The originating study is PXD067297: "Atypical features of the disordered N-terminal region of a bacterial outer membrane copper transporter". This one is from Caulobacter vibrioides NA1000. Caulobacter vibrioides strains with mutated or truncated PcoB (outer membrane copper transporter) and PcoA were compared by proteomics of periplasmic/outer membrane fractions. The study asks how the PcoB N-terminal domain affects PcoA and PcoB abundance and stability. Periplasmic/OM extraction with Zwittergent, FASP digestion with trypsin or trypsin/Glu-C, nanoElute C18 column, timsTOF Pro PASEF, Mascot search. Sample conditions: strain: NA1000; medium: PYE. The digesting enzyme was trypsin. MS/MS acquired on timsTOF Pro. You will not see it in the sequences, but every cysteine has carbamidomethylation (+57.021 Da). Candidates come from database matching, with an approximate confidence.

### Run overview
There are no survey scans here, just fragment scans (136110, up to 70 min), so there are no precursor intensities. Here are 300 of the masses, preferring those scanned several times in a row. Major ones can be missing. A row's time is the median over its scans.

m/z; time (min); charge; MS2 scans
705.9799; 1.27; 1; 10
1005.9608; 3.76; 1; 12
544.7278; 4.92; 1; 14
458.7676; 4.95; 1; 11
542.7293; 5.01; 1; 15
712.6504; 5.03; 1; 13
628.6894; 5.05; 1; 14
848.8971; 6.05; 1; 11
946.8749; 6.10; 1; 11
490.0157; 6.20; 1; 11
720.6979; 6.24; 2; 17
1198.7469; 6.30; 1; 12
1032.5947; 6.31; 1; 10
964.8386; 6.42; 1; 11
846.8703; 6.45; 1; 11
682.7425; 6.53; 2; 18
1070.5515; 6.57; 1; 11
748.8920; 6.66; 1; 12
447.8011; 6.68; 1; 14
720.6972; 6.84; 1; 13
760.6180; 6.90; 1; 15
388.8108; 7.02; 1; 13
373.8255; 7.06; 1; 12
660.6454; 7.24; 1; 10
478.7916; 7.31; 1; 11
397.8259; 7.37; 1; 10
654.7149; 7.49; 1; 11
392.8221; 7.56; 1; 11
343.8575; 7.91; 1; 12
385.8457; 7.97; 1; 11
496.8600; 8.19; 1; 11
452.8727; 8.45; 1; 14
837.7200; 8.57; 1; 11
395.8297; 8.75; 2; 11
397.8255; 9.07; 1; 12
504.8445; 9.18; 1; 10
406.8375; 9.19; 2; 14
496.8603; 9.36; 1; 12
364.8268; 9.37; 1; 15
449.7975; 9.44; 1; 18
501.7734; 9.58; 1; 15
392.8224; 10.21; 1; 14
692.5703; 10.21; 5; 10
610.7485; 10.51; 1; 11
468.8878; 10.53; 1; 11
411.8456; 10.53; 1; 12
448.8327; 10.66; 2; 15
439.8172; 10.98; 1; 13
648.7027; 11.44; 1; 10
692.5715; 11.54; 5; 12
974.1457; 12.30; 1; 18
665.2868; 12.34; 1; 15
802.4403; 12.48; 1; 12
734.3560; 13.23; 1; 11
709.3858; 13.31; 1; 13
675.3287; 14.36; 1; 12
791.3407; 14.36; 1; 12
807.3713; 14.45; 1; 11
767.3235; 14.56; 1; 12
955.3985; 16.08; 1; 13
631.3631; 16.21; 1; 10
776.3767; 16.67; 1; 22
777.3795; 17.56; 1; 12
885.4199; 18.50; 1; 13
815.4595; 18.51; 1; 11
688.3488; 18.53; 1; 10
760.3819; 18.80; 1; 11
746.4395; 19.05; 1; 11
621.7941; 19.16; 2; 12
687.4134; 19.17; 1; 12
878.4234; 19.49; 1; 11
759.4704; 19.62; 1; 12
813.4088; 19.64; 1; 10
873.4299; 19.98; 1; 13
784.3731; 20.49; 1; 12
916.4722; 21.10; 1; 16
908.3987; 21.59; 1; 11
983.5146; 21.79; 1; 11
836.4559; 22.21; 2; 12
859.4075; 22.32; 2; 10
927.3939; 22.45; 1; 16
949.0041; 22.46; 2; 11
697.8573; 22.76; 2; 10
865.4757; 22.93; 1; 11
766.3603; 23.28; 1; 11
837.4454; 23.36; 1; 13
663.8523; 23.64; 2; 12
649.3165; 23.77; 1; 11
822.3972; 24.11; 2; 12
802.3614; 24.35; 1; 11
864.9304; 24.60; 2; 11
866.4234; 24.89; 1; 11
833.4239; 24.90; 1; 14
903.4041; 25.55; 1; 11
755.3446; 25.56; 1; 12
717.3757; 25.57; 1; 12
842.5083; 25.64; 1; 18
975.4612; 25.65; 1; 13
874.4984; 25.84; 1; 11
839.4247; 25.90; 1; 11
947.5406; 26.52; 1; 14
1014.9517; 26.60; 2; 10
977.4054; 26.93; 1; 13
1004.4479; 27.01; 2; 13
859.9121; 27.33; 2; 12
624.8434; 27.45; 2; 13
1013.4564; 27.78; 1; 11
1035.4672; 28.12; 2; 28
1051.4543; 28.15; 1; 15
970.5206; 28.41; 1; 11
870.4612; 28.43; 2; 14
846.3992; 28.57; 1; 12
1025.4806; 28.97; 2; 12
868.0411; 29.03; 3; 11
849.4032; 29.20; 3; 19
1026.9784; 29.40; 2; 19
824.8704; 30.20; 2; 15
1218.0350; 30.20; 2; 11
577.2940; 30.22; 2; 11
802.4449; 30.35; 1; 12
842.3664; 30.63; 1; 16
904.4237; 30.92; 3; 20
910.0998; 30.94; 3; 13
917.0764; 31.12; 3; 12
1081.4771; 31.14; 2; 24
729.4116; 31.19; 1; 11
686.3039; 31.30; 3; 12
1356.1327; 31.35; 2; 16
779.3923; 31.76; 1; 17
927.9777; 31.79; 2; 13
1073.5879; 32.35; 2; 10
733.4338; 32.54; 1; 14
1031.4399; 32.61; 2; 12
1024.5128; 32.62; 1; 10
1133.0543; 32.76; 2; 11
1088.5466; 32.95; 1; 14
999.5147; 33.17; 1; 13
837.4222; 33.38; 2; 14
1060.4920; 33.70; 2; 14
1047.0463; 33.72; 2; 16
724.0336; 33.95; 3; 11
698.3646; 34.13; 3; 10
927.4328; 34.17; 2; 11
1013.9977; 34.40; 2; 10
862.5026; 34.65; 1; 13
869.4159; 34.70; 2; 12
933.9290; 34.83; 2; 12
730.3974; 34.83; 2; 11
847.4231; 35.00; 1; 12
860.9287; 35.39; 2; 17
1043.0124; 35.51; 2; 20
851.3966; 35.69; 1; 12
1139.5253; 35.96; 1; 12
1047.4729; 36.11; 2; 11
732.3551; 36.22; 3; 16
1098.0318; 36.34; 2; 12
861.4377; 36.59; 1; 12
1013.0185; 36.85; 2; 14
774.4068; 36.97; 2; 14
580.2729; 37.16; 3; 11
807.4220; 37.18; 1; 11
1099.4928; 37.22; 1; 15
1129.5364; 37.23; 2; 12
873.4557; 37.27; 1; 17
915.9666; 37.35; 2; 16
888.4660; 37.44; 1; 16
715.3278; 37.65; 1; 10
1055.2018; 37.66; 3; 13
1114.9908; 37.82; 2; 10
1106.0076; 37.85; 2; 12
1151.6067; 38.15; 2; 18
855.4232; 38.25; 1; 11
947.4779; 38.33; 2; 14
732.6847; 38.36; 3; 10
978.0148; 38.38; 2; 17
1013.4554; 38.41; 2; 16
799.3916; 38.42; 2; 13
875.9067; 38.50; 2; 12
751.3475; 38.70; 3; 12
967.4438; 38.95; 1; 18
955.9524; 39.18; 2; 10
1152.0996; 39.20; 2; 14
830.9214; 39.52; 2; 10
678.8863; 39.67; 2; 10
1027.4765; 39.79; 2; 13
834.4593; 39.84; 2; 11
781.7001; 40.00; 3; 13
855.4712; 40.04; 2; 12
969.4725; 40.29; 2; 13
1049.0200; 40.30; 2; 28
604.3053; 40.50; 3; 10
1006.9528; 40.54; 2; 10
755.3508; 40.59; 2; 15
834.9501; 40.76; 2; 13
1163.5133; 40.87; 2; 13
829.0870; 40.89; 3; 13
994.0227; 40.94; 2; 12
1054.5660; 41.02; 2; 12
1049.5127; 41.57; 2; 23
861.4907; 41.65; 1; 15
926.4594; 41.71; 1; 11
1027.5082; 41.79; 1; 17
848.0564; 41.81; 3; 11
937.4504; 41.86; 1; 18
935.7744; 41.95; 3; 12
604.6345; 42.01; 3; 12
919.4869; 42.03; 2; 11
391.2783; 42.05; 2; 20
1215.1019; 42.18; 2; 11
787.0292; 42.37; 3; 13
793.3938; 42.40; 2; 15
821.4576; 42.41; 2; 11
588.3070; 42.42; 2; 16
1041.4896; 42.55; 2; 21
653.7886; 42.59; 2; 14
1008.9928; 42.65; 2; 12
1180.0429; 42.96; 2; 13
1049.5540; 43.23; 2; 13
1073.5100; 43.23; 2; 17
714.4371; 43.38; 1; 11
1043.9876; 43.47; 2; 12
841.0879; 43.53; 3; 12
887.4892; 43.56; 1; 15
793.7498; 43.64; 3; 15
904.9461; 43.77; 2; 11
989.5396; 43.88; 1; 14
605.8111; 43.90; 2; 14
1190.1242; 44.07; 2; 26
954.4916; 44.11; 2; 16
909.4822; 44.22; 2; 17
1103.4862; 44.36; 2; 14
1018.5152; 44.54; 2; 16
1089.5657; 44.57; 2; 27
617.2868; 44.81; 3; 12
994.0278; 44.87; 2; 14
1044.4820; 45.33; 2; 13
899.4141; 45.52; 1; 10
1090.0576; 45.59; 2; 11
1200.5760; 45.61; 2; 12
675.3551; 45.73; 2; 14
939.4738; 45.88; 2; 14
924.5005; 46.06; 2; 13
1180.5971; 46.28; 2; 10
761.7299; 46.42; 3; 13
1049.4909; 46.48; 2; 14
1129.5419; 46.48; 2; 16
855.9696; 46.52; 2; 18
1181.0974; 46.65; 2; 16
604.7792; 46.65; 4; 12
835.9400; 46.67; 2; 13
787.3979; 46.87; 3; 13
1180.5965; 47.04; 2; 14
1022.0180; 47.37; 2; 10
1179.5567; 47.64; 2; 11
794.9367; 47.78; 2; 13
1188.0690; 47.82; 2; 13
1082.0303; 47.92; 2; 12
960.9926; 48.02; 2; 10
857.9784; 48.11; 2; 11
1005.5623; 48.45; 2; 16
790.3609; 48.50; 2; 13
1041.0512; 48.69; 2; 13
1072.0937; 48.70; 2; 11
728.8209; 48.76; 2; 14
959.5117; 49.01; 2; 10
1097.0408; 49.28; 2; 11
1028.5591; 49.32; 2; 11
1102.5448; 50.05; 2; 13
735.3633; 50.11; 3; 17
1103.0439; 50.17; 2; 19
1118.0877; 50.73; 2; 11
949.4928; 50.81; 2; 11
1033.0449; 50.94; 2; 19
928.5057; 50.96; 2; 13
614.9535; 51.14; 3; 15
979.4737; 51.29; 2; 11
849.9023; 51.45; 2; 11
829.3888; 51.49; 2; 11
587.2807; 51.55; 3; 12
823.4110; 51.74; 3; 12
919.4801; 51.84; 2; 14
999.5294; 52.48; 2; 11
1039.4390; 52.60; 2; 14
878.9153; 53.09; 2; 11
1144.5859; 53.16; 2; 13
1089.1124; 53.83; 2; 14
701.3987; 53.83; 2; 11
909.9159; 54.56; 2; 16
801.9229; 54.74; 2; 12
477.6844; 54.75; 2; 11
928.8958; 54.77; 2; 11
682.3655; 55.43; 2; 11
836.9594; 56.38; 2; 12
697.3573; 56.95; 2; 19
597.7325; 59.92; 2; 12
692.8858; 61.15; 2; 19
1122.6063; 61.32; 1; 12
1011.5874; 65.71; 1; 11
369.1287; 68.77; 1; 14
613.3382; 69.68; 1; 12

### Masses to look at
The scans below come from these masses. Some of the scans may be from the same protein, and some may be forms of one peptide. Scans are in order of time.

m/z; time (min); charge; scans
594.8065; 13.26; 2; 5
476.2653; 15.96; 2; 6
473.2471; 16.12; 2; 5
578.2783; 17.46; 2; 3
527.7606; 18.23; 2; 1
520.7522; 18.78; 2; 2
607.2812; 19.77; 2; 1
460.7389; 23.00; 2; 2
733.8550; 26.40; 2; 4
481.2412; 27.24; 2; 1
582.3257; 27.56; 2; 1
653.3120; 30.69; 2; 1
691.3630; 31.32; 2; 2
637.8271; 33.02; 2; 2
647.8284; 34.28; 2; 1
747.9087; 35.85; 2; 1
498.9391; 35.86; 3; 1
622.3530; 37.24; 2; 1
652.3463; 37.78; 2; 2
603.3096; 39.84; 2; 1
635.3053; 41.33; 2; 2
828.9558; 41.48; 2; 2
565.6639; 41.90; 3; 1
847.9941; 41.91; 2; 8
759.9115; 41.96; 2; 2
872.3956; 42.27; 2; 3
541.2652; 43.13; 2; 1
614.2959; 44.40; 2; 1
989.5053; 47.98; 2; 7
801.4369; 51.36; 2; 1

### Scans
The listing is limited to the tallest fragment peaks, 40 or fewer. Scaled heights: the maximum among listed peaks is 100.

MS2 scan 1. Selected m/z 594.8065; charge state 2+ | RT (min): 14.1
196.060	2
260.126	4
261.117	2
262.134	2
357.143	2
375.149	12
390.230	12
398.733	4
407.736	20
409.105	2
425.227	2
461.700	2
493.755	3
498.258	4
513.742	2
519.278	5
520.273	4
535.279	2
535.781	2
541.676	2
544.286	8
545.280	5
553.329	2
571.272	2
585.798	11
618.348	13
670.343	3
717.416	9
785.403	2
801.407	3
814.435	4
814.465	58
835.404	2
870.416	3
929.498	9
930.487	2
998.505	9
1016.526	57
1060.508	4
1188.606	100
Peak identities: 260.126 b3 | 357.143 b4-H2O | 375.149 b4 | 390.230 y3 | 398.733 y7-H2O^2 | 407.736 y7^2 | 519.278 y4 | 535.279 y10-H2O^2 | 535.781 y10-NH3^2 | 544.286 y10^2 | 571.272 b6 | 585.798 parent-H2O^2 | 618.348 y5 | 670.343 b7 | 717.416 y6 | 814.465 y7 | 929.498 y8 | 998.505 y9-H2O | 1016.526 y9 | 1188.606 parent
What it could be:
1. TASDPVVEKDK: high

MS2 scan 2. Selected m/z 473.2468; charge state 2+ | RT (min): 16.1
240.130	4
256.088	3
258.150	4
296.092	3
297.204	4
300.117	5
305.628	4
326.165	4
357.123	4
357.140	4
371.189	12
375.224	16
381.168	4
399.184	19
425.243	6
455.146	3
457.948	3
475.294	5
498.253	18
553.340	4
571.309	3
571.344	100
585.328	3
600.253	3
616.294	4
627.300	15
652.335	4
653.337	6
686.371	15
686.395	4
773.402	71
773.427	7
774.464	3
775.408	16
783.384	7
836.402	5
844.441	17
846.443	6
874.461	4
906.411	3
Against scan 1, the neutral mass is about 243.12 Da lighter. Shifted by that mass: scan 1's y5 to 375.224 (y3 here), y7 to 571.344 (y5 here), y8 to 686.371 (y6 here), y9 to 773.402 (y7 here).
Peak identities: 300.117 internal SDP | 357.140 b4-H2O | 375.224 y3 | 399.184 internal SDPV | 571.344 y5 | 652.335 b7-H2O | 686.371 y6 | 773.402 y7 | 844.441 y8
What it could be:
1. TASDPVVEK: high

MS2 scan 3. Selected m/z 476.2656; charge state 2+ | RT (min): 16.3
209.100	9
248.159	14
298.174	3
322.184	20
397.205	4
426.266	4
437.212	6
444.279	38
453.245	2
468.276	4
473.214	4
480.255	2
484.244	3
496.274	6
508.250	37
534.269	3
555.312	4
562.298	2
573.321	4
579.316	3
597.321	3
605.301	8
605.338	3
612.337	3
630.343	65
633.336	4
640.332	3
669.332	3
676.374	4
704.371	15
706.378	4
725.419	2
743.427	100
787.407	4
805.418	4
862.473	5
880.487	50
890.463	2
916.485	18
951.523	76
Peak identities: 209.100 b2 | 248.159 y2 | 298.174 internal PVT | 322.184 b3 | 397.205 internal LGEP | 426.266 y4-H2O | 437.212 internal HLGE | 444.279 y4 | 480.255 a5 | 508.250 b5 | 555.312 y5-H2O | 573.321 y5 | 605.301 b6 | 612.337 y6-H2O | 630.343 y6 | 676.374 a7 | 704.371 b7 | 725.419 y7-H2O | 743.427 y7 | 787.407 b8-H2O | 805.418 b8 | 862.473 y8-H2O | 880.487 y8 | 951.523 parent
What it could be:
1. AHLGEPVTK: high

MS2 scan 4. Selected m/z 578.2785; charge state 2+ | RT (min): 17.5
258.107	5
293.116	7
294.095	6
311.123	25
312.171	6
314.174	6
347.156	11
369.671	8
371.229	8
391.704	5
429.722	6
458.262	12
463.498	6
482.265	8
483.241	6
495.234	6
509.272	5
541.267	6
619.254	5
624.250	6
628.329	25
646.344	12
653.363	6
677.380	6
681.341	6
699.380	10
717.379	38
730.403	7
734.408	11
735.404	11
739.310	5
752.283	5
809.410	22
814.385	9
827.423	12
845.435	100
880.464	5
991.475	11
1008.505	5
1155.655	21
Peak identities: 293.116 y2-H2O | 311.123 y2 | 347.156 internal SSTA | 371.229 b3 | 458.262 b4 | 628.329 b6-H2O | 646.344 b6 | 699.380 b7-H2O | 717.379 b7 | 827.423 b8-H2O | 845.435 b8 | 991.475 b9-NH3 | 1008.505 b9
What it could be:
1. KELSSTAQYE: high

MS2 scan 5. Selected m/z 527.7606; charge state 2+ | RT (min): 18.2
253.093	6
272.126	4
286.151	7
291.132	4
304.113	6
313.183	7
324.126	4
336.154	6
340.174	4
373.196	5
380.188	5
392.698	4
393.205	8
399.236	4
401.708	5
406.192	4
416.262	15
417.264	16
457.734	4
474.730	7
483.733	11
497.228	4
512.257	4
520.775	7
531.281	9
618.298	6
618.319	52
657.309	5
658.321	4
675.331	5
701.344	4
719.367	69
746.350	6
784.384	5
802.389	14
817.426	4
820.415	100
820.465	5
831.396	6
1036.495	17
Peak identities: 286.151 y2-NH3 | 304.113 internal TSD | 336.154 b3 | 399.236 y3-NH3 | 401.708 y7-H2O^2 | 416.262 y3 | 483.733 y8-NH3^2 | 531.281 y4 | 618.319 y5 | 719.367 y6 | 820.415 y7
What it could be:
1. AYTTSDLQR: high

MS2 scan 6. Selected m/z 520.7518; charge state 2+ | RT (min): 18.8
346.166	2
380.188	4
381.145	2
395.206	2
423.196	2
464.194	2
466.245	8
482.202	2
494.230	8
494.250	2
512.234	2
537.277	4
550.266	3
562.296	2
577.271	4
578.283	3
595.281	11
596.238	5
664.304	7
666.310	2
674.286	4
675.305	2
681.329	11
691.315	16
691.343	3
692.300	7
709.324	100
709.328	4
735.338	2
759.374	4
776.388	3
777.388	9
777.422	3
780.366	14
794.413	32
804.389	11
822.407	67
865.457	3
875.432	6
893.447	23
Peak identities: 346.166 b7-H2O^2 | 423.196 b4 | 494.230 b5 | 512.234 parent-NH3^2 | 577.271 b6-H2O | 595.281 b6 | 681.329 a7 | 691.315 b7-H2O | 692.300 b7-NH3 | 709.328 b7 | 794.413 a8 | 804.389 b8-H2O | 822.407 b8 | 875.432 b9-H2O | 893.447 b9
What it could be:
1. IGDHATNIAE: high

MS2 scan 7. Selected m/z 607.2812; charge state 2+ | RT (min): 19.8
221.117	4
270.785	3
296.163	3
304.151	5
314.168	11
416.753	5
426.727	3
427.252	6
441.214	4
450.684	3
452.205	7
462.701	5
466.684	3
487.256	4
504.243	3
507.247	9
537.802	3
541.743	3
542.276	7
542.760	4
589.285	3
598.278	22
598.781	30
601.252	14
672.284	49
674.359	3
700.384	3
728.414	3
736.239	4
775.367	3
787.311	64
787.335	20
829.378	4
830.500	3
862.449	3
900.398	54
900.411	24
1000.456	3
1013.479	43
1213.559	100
Peak identities: 296.163 b3-H2O | 314.168 b3 | 427.252 b4 | 441.214 y3 | 507.247 y8^2 | 542.276 b5 | 542.760 y9^2 | 598.278 parent-H2O^2 | 598.781 parent-NH3^2 | 601.252 y4 | 672.284 y5 | 787.311 y6 | 900.398 y7 | 1013.479 y8 | 1213.559 parent
What it could be:
1. EAILDACHER: low
2. EAIIDACHER: low
Leucine and isoleucine cannot be told apart here.

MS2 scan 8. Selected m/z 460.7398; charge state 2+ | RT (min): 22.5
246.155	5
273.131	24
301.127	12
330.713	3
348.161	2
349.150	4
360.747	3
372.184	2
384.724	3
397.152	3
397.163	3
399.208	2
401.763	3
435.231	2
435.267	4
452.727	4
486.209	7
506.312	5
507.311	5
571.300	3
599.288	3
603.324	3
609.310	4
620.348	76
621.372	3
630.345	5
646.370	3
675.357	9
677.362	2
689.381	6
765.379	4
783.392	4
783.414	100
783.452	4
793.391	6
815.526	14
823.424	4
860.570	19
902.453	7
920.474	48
Peak identities: 273.131 a2 | 301.127 b2 | 349.150 internal YNA | 397.163 b3-H2O | 435.267 y3 | 486.209 b4 | 506.312 y4 | 599.288 b5 | 603.324 y5-NH3 | 620.348 y5 | 783.414 y6 | 920.474 parent
What it could be:
1. HYNAIFR: high

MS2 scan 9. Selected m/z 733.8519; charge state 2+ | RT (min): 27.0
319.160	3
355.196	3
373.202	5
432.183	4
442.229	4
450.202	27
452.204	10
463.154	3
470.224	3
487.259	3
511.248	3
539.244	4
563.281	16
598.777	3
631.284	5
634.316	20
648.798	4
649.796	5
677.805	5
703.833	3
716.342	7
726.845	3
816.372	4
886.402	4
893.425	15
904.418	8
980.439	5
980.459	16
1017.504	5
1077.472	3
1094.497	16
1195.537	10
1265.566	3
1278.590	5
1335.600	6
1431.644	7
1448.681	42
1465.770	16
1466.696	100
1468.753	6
Peak identities: 319.160 y3 | 355.196 b4-H2O | 373.202 b4 | 432.183 y4-H2O | 450.202 y4 | 470.224 b5-NH3 | 487.259 b5 | 539.244 y10-NH3^2 | 563.281 y5 | 634.316 y6 | 648.798 y12^2 | 886.402 b9-H2O | 893.425 y8 | 904.418 b9 | 980.459 y9 | 1017.504 b10 | 1077.472 y10-NH3 | 1094.497 y10 | 1195.537 y11 | 1278.590 y12-H2O | 1335.600 y13-H2O | 1466.696 parent
What it could be:
1. LGTTNSCVAIMDGK: high

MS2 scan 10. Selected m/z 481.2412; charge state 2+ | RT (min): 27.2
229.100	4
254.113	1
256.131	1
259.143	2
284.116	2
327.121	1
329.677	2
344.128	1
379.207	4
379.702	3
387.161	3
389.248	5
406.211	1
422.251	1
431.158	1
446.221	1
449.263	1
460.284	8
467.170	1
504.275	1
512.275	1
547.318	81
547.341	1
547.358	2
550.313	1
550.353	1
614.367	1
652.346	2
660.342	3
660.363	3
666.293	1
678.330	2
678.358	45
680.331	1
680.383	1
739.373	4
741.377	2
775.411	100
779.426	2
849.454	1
Peak identities: 229.100 internal PM | 256.131 a3 | 344.128 internal DPM | 379.207 y7-H2O^2 | 389.248 y3 | 431.158 internal DPMS | 460.284 y4 | 547.318 y5 | 660.342 y6-H2O | 678.358 y6 | 775.411 y7
What it could be:
1. ADPMSALTR: high

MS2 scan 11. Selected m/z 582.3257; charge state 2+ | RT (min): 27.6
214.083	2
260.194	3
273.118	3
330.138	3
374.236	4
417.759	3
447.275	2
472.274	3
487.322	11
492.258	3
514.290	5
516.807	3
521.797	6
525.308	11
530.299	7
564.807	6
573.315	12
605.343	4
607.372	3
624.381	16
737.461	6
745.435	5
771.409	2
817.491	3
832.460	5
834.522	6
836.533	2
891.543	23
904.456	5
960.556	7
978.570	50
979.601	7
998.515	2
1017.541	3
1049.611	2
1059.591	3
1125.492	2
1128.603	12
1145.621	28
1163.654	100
Peak identities: 260.194 y2 | 273.118 b3 | 330.138 b4 | 374.236 y3 | 417.759 y7^2 | 487.322 y4 | 525.308 y10^2 | 573.315 parent-H2O^2 | 624.381 y5 | 737.461 y6 | 817.491 y7-NH3 | 834.522 y7 | 891.543 y8 | 904.456 b9 | 960.556 y9-H2O | 978.570 y9 | 1017.541 b10 | 1049.611 y10 | 1163.654 parent
What it could be:
1. NASGPLHLNIK: high

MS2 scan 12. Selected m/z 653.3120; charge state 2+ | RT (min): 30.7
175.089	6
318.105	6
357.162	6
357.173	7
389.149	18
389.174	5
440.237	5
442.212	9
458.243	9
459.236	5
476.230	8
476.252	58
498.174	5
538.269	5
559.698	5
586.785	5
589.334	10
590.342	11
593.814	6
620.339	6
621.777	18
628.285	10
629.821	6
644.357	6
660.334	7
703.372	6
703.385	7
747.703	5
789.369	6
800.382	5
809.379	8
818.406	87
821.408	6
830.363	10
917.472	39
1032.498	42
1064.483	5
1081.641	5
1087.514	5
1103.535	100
Peak identities: 175.089 a2 | 389.149 b4 | 458.243 y4-H2O | 459.236 y8^2 | 476.252 y4 | 589.334 y5 | 703.385 y6 | 818.406 y7 | 830.363 b8 | 917.472 y8 | 1032.498 y9 | 1103.535 y10
What it could be:
1. AMADVDNLPTMK: high

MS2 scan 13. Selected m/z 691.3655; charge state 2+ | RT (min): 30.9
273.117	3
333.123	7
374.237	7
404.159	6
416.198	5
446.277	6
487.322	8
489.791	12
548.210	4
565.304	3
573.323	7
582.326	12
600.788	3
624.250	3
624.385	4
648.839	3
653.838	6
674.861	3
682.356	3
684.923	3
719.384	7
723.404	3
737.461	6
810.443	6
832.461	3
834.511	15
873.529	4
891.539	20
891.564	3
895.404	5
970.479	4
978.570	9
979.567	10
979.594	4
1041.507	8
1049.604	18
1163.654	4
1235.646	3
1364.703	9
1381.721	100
Compared with scan 11, the neutral mass is about 218.08 Da heavier. Shared peaks include that scan's y3, y4, y5, y6, y7, y8, y9 and y10. Moved by the same mass: that scan's b4 to 548.210 (b6 here).
Peak identities: 273.117 internal NAS | 333.123 b3 | 374.237 y3 | 404.159 b4 | 446.277 y8^2 | 487.322 y4 | 489.791 y9^2 | 548.210 b6 | 573.323 y11-H2O^2 | 582.326 y11^2 | 624.385 y5 | 682.356 parent-H2O^2 | 737.461 y6 | 834.511 y7 | 891.539 y8 | 895.404 b9 | 978.570 y9 | 979.567 y9 13C | 1049.604 y10 | 1163.654 y11 | 1381.721 parent
What it could be:
1. SMNASGPLHLNIK: high

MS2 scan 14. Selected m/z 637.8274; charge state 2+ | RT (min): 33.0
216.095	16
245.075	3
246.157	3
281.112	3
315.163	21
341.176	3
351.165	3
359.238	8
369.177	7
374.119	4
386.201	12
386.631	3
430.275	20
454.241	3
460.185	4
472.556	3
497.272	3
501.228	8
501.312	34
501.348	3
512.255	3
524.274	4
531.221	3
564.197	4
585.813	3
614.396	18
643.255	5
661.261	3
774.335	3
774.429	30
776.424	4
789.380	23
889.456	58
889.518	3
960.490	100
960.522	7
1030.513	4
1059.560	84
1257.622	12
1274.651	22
Peak identities: 216.095 b2 | 246.157 y2 | 315.163 b3 | 359.238 y3 | 369.177 b4-NH3 | 386.201 b4 | 430.275 y4 | 460.185 internal ADCI | 501.228 b5 | 501.312 y5 | 614.396 y6 | 643.255 b6-H2O | 661.261 b6 | 774.335 b7 | 774.429 y7 | 889.456 y8 | 960.490 y9 | 1059.560 y10 | 1274.651 parent
What it could be:
1. SQVADCIAAIAR: high

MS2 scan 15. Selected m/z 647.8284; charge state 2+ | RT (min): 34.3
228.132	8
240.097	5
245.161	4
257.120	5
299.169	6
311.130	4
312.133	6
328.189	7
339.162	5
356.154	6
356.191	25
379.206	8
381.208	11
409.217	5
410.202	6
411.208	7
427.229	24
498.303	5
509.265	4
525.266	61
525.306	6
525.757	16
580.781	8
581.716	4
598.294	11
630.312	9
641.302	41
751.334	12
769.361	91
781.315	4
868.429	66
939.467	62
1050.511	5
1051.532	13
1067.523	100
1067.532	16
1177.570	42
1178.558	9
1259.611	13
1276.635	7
Peak identities: 228.132 b2 | 299.169 internal QAV | 339.162 b3-NH3 | 356.191 b3 | 379.206 y3 | 409.217 b4-H2O | 410.202 b4-NH3 | 427.229 b4 | 509.265 b5-NH3 | 525.757 y9-NH3^2 | 598.294 y10^2 | 641.302 y5 | 769.361 y6 | 868.429 y7 | 939.467 y8 | 1067.523 y9 | 1177.570 y10-H2O | 1178.558 y10-NH3
What it could be:
1. VQQAVQDFFGR: high

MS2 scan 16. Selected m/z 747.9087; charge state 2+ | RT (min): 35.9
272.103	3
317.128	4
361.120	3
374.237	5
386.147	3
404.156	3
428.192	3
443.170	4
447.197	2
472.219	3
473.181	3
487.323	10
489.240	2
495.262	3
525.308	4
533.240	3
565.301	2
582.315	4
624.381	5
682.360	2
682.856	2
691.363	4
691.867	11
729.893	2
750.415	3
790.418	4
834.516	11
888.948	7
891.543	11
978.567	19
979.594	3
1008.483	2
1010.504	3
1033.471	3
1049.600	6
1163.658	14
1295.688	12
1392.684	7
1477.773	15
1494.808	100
Relative to scan 13, this peptide measures about 113.09 Da heavier. The peaks in common include that scan's y3, y4, y5, y7, y8, y9, y10 and y11. Moved by the same mass: that scan's b9 to 1008.483 (b10 here).
Peak identities: 317.128 internal MNA | 374.237 y3 | 404.156 internal SMNA | 428.192 b4-H2O | 487.323 y4 | 525.308 y10^2 | 624.381 y5 | 682.360 y13-H2O^2 | 682.856 y13-NH3^2 | 691.363 y13^2 | 834.516 y7 | 891.543 y8 | 978.567 y9 | 1008.483 b10 | 1049.600 y10 | 1163.658 y11 | 1494.808 parent
What it could be:
1. ISMNASGPLHLNIK: high

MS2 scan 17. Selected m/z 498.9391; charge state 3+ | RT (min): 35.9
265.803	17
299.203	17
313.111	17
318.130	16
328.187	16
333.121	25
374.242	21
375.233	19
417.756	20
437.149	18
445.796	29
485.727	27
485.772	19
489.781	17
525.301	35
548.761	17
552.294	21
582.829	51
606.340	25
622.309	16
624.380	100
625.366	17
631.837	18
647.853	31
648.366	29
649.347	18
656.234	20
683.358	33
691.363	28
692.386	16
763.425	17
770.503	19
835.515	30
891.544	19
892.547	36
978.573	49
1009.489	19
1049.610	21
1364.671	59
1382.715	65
Same neutral mass as scan 16, at another charge and at about the same time. Shared peaks include that scan's y3, y5, y8, y9, y10, y10^2 and y13^2.
Peak identities: 333.121 internal SMN | 374.242 y3 | 417.756 y7^2 | 489.781 y9^2 | 525.301 y10^2 | 552.294 b11-H2O^2 | 624.380 y5 | 647.853 y12^2 | 691.363 y13^2 | 891.544 y8 | 978.573 y9 | 1049.610 y10
What it could be:
1. ISMNASGPLHLNIK: high

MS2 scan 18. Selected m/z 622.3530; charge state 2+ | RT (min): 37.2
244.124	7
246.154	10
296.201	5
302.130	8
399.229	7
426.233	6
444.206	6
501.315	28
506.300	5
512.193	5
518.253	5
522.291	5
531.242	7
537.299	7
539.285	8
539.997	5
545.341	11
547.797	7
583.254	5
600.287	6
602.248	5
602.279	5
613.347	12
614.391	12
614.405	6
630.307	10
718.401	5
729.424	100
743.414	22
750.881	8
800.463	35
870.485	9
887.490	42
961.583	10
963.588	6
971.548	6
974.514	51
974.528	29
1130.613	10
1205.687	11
Peak identities: 246.154 y2 | 426.233 b5-H2O | 501.315 y5 | 537.299 y11^2 | 613.347 parent-H2O^2 | 614.405 y6 | 630.307 b7 | 729.424 y7 | 800.463 y8 | 887.490 y9 | 974.528 y10 | 1130.613 y12
What it could be:
1. LGVSSADIAAIAR: high

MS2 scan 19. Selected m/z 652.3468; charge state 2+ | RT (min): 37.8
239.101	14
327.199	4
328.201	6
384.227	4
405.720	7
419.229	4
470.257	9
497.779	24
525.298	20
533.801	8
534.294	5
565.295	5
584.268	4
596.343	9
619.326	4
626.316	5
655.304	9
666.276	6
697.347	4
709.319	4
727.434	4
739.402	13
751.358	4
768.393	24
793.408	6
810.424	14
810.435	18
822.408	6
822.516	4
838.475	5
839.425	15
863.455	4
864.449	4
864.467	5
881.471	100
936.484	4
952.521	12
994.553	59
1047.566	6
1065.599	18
Peak identities: 239.101 y2 | 419.229 internal ALAY | 470.257 b4 | 525.298 internal PTAAAL | 565.295 y6 | 739.402 b7 | 793.408 b8-NH3 | 810.435 b8 | 863.455 b9-H2O | 864.449 b9-NH3 | 881.471 b9 | 994.553 b10 | 1047.566 b11-H2O | 1065.599 b11
What it could be:
1. IINEPTAAALAYG: high

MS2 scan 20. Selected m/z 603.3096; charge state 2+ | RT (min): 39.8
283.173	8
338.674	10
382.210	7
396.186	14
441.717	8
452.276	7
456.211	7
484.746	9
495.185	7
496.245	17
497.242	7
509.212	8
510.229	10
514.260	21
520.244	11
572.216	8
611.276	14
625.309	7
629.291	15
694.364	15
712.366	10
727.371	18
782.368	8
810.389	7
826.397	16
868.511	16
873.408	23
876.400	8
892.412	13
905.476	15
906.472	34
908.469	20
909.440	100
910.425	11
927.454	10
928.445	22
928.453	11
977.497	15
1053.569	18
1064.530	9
Peak identities: 382.210 b4-H2O | 496.245 b5-H2O | 497.242 b5-NH3 | 514.260 b5 | 694.364 b7-H2O | 712.366 b7 | 826.397 b8 | 909.440 b9-H2O | 910.425 b9-NH3 | 927.454 b9 | 928.453 b9 13C
What it could be:
1. QAVTNPTNTLF: medium

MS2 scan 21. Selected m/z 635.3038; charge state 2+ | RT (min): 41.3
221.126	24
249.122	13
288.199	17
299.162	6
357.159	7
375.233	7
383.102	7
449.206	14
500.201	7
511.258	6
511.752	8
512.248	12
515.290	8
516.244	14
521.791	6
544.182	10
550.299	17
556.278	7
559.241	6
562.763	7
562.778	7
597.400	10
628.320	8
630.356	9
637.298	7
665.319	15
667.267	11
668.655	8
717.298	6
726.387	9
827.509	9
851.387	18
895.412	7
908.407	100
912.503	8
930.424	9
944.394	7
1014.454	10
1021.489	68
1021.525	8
Peak identities: 221.126 a2 | 249.122 b2 | 288.199 y2 | 511.258 y9^2 | 550.299 y4 | 665.319 y5 | 851.387 y7 | 908.407 y8 | 1021.489 y9
What it could be:
1. TFLGGEDFDLR: high

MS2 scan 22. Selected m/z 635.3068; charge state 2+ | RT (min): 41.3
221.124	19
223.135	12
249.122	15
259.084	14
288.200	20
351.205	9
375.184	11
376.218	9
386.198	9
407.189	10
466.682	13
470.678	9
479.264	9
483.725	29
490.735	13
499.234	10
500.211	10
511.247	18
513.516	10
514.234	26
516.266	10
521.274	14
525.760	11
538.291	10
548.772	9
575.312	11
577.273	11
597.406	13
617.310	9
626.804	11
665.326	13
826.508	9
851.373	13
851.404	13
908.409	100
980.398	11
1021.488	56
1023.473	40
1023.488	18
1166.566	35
Same precursor as scan 21 and at about the same time. Recurring here: scan 21's b2, y2, y5, y7, y8, y9 and y9^2.
Peak identities: 221.124 a2 | 249.122 b2 | 288.200 y2 | 386.198 y3-NH3 | 511.247 y9^2 | 626.804 parent-NH3^2 | 665.326 y5 | 851.404 y7 | 908.409 y8 | 1021.488 y9
What it could be:
1. TFLGGEDFDLR: high

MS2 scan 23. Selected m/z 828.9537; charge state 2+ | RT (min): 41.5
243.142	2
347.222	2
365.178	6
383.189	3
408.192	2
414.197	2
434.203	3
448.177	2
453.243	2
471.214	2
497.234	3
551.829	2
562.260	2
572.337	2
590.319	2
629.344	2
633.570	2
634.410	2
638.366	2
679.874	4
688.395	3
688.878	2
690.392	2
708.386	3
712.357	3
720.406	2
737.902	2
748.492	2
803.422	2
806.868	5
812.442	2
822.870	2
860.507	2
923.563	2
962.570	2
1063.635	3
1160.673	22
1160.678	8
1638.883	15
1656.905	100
Peak identities: 365.178 b4-H2O | 383.189 b4 | 497.234 b5 | 572.337 y10-NH3^2 | 629.344 y11-NH3^2 | 634.410 y5 | 679.874 y12-NH3^2 | 688.395 y12^2 | 962.570 y8 | 1063.635 y9 | 1160.678 y10 | 1656.905 parent
What it could be:
1. [Gln->pyro-Glu]-QAVTNPTNTLFAIKR: fairly high

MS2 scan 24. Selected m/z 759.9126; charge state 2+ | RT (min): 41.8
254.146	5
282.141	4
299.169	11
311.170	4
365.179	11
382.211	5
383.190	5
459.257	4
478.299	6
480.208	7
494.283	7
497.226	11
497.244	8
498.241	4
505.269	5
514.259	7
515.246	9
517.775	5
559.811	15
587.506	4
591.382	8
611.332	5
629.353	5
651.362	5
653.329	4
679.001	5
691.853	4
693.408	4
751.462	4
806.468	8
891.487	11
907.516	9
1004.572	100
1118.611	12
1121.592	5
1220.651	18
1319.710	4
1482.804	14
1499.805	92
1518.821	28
Peak identities: 282.141 b3-NH3 | 299.169 b3 | 383.190 b4-NH3 | 478.299 y4 | 497.226 b5-H2O | 515.246 b5 | 591.382 y5 | 806.468 y7 | 907.516 y8 | 1004.572 y9 | 1220.651 y11 | 1319.710 y12
What it could be:
1. QAVTN[Deamidated]PTNTLFAIK: very low
2. QAVTNPTNTLFAIK picked at isotope +1: very low
Either deamidation, or the instrument picked a heavier isotope.

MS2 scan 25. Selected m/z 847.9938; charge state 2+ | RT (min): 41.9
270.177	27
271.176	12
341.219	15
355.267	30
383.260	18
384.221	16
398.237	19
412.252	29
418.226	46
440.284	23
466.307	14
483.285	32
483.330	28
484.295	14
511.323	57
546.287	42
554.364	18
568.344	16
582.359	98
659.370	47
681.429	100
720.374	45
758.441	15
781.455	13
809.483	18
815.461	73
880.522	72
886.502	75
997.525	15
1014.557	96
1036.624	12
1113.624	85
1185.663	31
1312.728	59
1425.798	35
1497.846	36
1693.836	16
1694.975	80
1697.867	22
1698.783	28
Peak identities: 270.177 b3 | 341.219 internal VLQ | 355.267 a4 | 383.260 b4 | 398.237 internal GVLQ | 418.226 y4 | 440.284 b5 | 483.330 a6 | 511.323 b6 | 546.287 y5 | 554.364 a7 | 582.359 b7 | 659.370 y6 | 681.429 b8 | 758.441 y7 | 809.483 b9 | 815.461 y8 | 880.522 b10 | 886.502 y9 | 997.525 y10-NH3 | 1014.557 y10 | 1036.624 b12 | 1113.624 y11 | 1312.728 y14 | 1425.798 y15 | 1694.975 parent
What it could be:
1. VVALGAAVQAGVLQGDVK: high

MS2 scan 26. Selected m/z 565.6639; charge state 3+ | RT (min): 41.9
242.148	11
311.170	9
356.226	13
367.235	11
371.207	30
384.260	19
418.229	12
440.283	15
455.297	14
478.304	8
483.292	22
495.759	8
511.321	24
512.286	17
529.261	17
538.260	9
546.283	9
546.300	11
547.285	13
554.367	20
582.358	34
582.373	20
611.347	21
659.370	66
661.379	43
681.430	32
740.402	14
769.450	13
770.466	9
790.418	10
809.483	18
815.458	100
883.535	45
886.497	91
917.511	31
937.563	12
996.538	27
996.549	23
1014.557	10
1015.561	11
The same neutral mass as scan 25, at another charge and at about the same time. Shared peaks include that scan's b8, b9, y4, y5, y6, y8, y9 and y10.
Peak identities: 242.148 internal LQ | 371.207 y7-NH3^2 | 418.229 y4 | 440.283 b5 | 511.321 b6 | 529.261 y5-NH3 | 546.283 y5 | 554.367 a7 | 582.358 b7 | 659.370 y6 | 681.430 b8 | 740.402 y16-NH3^2 | 809.483 b9 | 815.458 y8 | 886.497 y9 | 996.549 y10-H2O | 1014.557 y10 | 1015.561 y10 13C
What it could be:
1. VVALGAAVQAGVLQGDVK: high

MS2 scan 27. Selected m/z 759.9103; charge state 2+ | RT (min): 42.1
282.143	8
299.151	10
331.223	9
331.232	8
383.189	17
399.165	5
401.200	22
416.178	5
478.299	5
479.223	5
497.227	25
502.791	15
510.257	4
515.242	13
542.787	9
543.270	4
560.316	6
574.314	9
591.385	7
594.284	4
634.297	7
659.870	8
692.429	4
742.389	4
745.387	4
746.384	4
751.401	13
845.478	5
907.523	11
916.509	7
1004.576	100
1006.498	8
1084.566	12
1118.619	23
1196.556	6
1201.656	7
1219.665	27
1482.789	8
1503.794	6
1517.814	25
Peak identities: 282.143 b3-H2O | 331.232 y3 | 383.189 b4-H2O | 401.200 b4 | 478.299 y4 | 502.791 y9^2 | 515.242 b5 | 591.385 y5 | 594.284 b6-H2O | 659.870 y12^2 | 692.429 y6 | 751.401 parent-NH3^2 | 907.523 y8 | 1004.576 y9 | 1118.619 y10 | 1201.656 y11-H2O | 1219.665 y11
What it could be:
1. Q[Deamidated]AVTNPTNTLFAIK: high

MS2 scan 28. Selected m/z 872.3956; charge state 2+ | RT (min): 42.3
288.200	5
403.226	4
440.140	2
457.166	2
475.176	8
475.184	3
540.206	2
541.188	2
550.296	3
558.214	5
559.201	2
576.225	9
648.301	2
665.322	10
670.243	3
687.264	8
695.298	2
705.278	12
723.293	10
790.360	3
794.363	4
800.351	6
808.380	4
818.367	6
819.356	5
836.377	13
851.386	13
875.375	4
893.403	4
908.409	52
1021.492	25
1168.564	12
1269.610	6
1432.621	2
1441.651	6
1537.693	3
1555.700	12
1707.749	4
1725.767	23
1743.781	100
Compared with scan 22, the neutral mass is about 474.18 Da heavier. Shared peaks include that scan's y2, y5, y7, y8 and y9. Shifted by that mass: that scan's b2 to 723.293 (b7 here).
Peak identities: 288.200 y2 | 403.226 y3 | 457.166 b5-H2O | 475.176 b5 | 550.296 y4 | 558.214 b6-H2O | 559.201 b6-NH3 | 576.225 b6 | 648.301 y5-NH3 | 665.322 y5 | 695.298 a7 | 705.278 b7-H2O | 723.293 b7 | 794.363 y6 | 808.380 a8 | 818.367 b8-H2O | 819.356 b8-NH3 | 836.377 b8 | 851.386 y7 | 875.375 b9-H2O | 893.403 b9 | 908.409 y8 | 1021.492 y9 | 1168.564 y10 | 1269.610 y11 | 1441.651 y13 | 1537.693 y14-H2O | 1555.700 y14 | 1743.781 parent
What it could be:
1. STNGDTFLGGEDFDLR: high

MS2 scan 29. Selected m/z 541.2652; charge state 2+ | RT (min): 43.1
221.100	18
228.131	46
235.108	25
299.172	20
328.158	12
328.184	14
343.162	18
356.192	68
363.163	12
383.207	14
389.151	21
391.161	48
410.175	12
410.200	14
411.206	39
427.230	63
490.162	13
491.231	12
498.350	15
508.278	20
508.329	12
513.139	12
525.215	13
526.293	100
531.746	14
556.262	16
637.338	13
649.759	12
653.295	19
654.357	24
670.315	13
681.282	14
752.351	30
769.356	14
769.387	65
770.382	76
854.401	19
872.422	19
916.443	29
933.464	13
Against scan 15, this peptide measures about 213.13 Da lighter. The peaks in common include scan 15's b2, b3 and b4. Shifted by that mass: that scan's y9 to 854.401 (y7 here).
Peak identities: 228.131 b2 | 299.172 internal QAV | 328.158 internal QQA | 343.162 internal VQD | 356.192 b3 | 391.161 internal QDF | 410.175 y3-H2O | 410.200 b4-NH3 | 427.230 b4 | 508.278 b5-H2O | 526.293 b5 | 637.338 b6-NH3 | 654.357 b6 | 752.351 b7-NH3 | 769.387 b7 | 854.401 y7 | 916.443 b8
What it could be:
1. VQQAVQDFF: high

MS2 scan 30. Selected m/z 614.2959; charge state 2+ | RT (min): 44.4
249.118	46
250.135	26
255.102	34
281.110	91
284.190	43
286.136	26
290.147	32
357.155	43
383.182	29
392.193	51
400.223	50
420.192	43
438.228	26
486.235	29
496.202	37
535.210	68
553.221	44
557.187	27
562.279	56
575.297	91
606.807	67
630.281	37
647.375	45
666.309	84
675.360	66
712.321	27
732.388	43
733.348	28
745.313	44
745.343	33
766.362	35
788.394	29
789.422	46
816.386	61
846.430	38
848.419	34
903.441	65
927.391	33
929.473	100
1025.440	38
Peak identities: 281.110 y2 | 284.190 b3 | 286.136 internal DLG | 496.202 y5 | 535.210 y6-H2O | 553.221 y6 | 562.279 b5 | 647.375 a6 | 666.309 y7 | 675.360 b6 | 732.388 b7 | 789.422 b8 | 846.430 b9 | 929.473 b10-H2O | 1025.440 y10-H2O
What it could be:
1. IAVYDLGGGTFD: high

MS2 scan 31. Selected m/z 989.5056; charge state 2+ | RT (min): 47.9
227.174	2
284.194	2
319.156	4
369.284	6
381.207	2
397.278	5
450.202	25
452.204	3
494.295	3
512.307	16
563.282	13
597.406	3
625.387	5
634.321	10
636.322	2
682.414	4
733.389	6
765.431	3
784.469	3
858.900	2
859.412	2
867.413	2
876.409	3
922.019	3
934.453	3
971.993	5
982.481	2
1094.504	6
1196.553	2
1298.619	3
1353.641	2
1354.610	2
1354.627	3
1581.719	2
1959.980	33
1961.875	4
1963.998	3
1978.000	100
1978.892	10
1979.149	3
Relative to scan 9, the neutral mass is about 511.31 Da heavier. Recurring here: scan 9's y3, y4, y5, y6 and y10.
Peak identities: 227.174 b2 | 284.194 b3 | 319.156 y3 | 369.284 a4 | 397.278 b4 | 450.202 y4 | 494.295 b5-H2O | 512.307 b5 | 563.282 y5 | 625.387 b6 | 634.321 y6 | 682.414 b7 | 733.389 y7 | 867.413 y17-H2O^2 | 876.409 y17^2 | 1094.504 y10 | 1581.719 y15 | 1978.000 parent
What it could be:
1. IIGIDLGTTNSCVAIMDGK: high

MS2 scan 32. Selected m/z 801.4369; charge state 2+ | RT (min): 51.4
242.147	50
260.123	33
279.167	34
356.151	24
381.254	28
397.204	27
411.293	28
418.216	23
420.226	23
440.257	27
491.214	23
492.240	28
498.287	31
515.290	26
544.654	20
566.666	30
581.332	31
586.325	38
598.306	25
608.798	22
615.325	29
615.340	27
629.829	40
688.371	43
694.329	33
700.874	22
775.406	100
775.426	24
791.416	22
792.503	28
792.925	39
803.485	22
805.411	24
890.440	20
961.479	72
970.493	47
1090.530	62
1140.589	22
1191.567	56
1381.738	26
Peak identities: 411.293 b4 | 775.406 y7 | 792.925 parent-NH3^2 | 890.440 y8 | 961.479 y9 | 1090.530 y10 | 1191.567 y11
What it could be:
1. ALILTEADPMSALTR: fairly high

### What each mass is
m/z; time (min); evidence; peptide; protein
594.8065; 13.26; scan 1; TASDPVVEKDK; dnaK
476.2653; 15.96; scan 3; AHLGEPVTK; dnaK
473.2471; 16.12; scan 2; TASDPVVEK; dnaK
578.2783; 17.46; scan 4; KELSSTAQYE; dnaK
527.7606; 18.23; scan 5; AYTTSDLQR; phoU
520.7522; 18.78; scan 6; IGDHATNIAE; phoU
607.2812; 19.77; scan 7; EAILDACHER (I or L uncertain); acrB
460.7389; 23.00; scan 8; HYNAIFR; phoU
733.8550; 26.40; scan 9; LGTTNSCVAIMDGK; dnaK
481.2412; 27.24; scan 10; ADPMSALTR; phoU
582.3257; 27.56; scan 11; NASGPLHLNIK; dnaK
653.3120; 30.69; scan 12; AMADVDNLPTMK; acrB
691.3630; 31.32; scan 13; SMNASGPLHLNIK; dnaK
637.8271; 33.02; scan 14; SQVADCIAAIAR; phoU
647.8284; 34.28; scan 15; VQQAVQDFFGR; dnaK
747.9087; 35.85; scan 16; ISMNASGPLHLNIK; dnaK
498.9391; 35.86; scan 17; ISMNASGPLHLNIK; dnaK
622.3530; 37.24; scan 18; LGVSSADIAAIAR; acrB
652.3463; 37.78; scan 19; IINEPTAAALAYG; dnaK
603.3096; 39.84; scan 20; QAVTNPTNTLF (uncertain); dnaK, if the peptide is right
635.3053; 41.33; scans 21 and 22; TFLGGEDFDLR; dnaK
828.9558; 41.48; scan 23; [Gln->pyro-Glu]-QAVTNPTNTLFAIKR; dnaK
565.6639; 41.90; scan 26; VVALGAAVQAGVLQGDVK; dnaK
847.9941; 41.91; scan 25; VVALGAAVQAGVLQGDVK; dnaK
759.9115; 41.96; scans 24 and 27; Q[Deamidated]AVTNPTNTLFAIK; dnaK
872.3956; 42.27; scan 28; STNGDTFLGGEDFDLR; dnaK
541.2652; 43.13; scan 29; VQQAVQDFF; dnaK
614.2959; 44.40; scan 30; IAVYDLGGGTFD; dnaK
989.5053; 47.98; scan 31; IIGIDLGTTNSCVAIMDGK; dnaK
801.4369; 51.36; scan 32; ALILTEADPMSALTR; phoU

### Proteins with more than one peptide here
- Scans 1, 2, 3, 4, 9, 11, 13, 15, 16, 17, 19, 21, 22, 23, 25, 26, 27, 28, 29, 30 and 31: 18 peptides of Chaperone protein DnaK (dnaK, P20442). These scans cover residues 4-22, 57-71, 76-86, 129-137, 168-180, 189-200, 215-230, 266-275, 281-294, 344-354 and 365-382 of its 631 residues. Scans 20 and 24 may belong here too.
- Scans 5, 6, 8, 10, 14 and 32: 6 peptides of Phosphate-specific transport system accessory protein PhoU homolog (phoU, B8GYG5). These scans cover residues 29-40, 108-122, 141-149, 163-169 and 198-207 of its 230 residues.
- Scans 7, 12 and 18: 3 peptides of Cation/multidrug efflux pump AcrB (acrB, A0A0H3CCS3). These scans cover residues 720-732, 824-835 and 947-956 of its 1041 residues.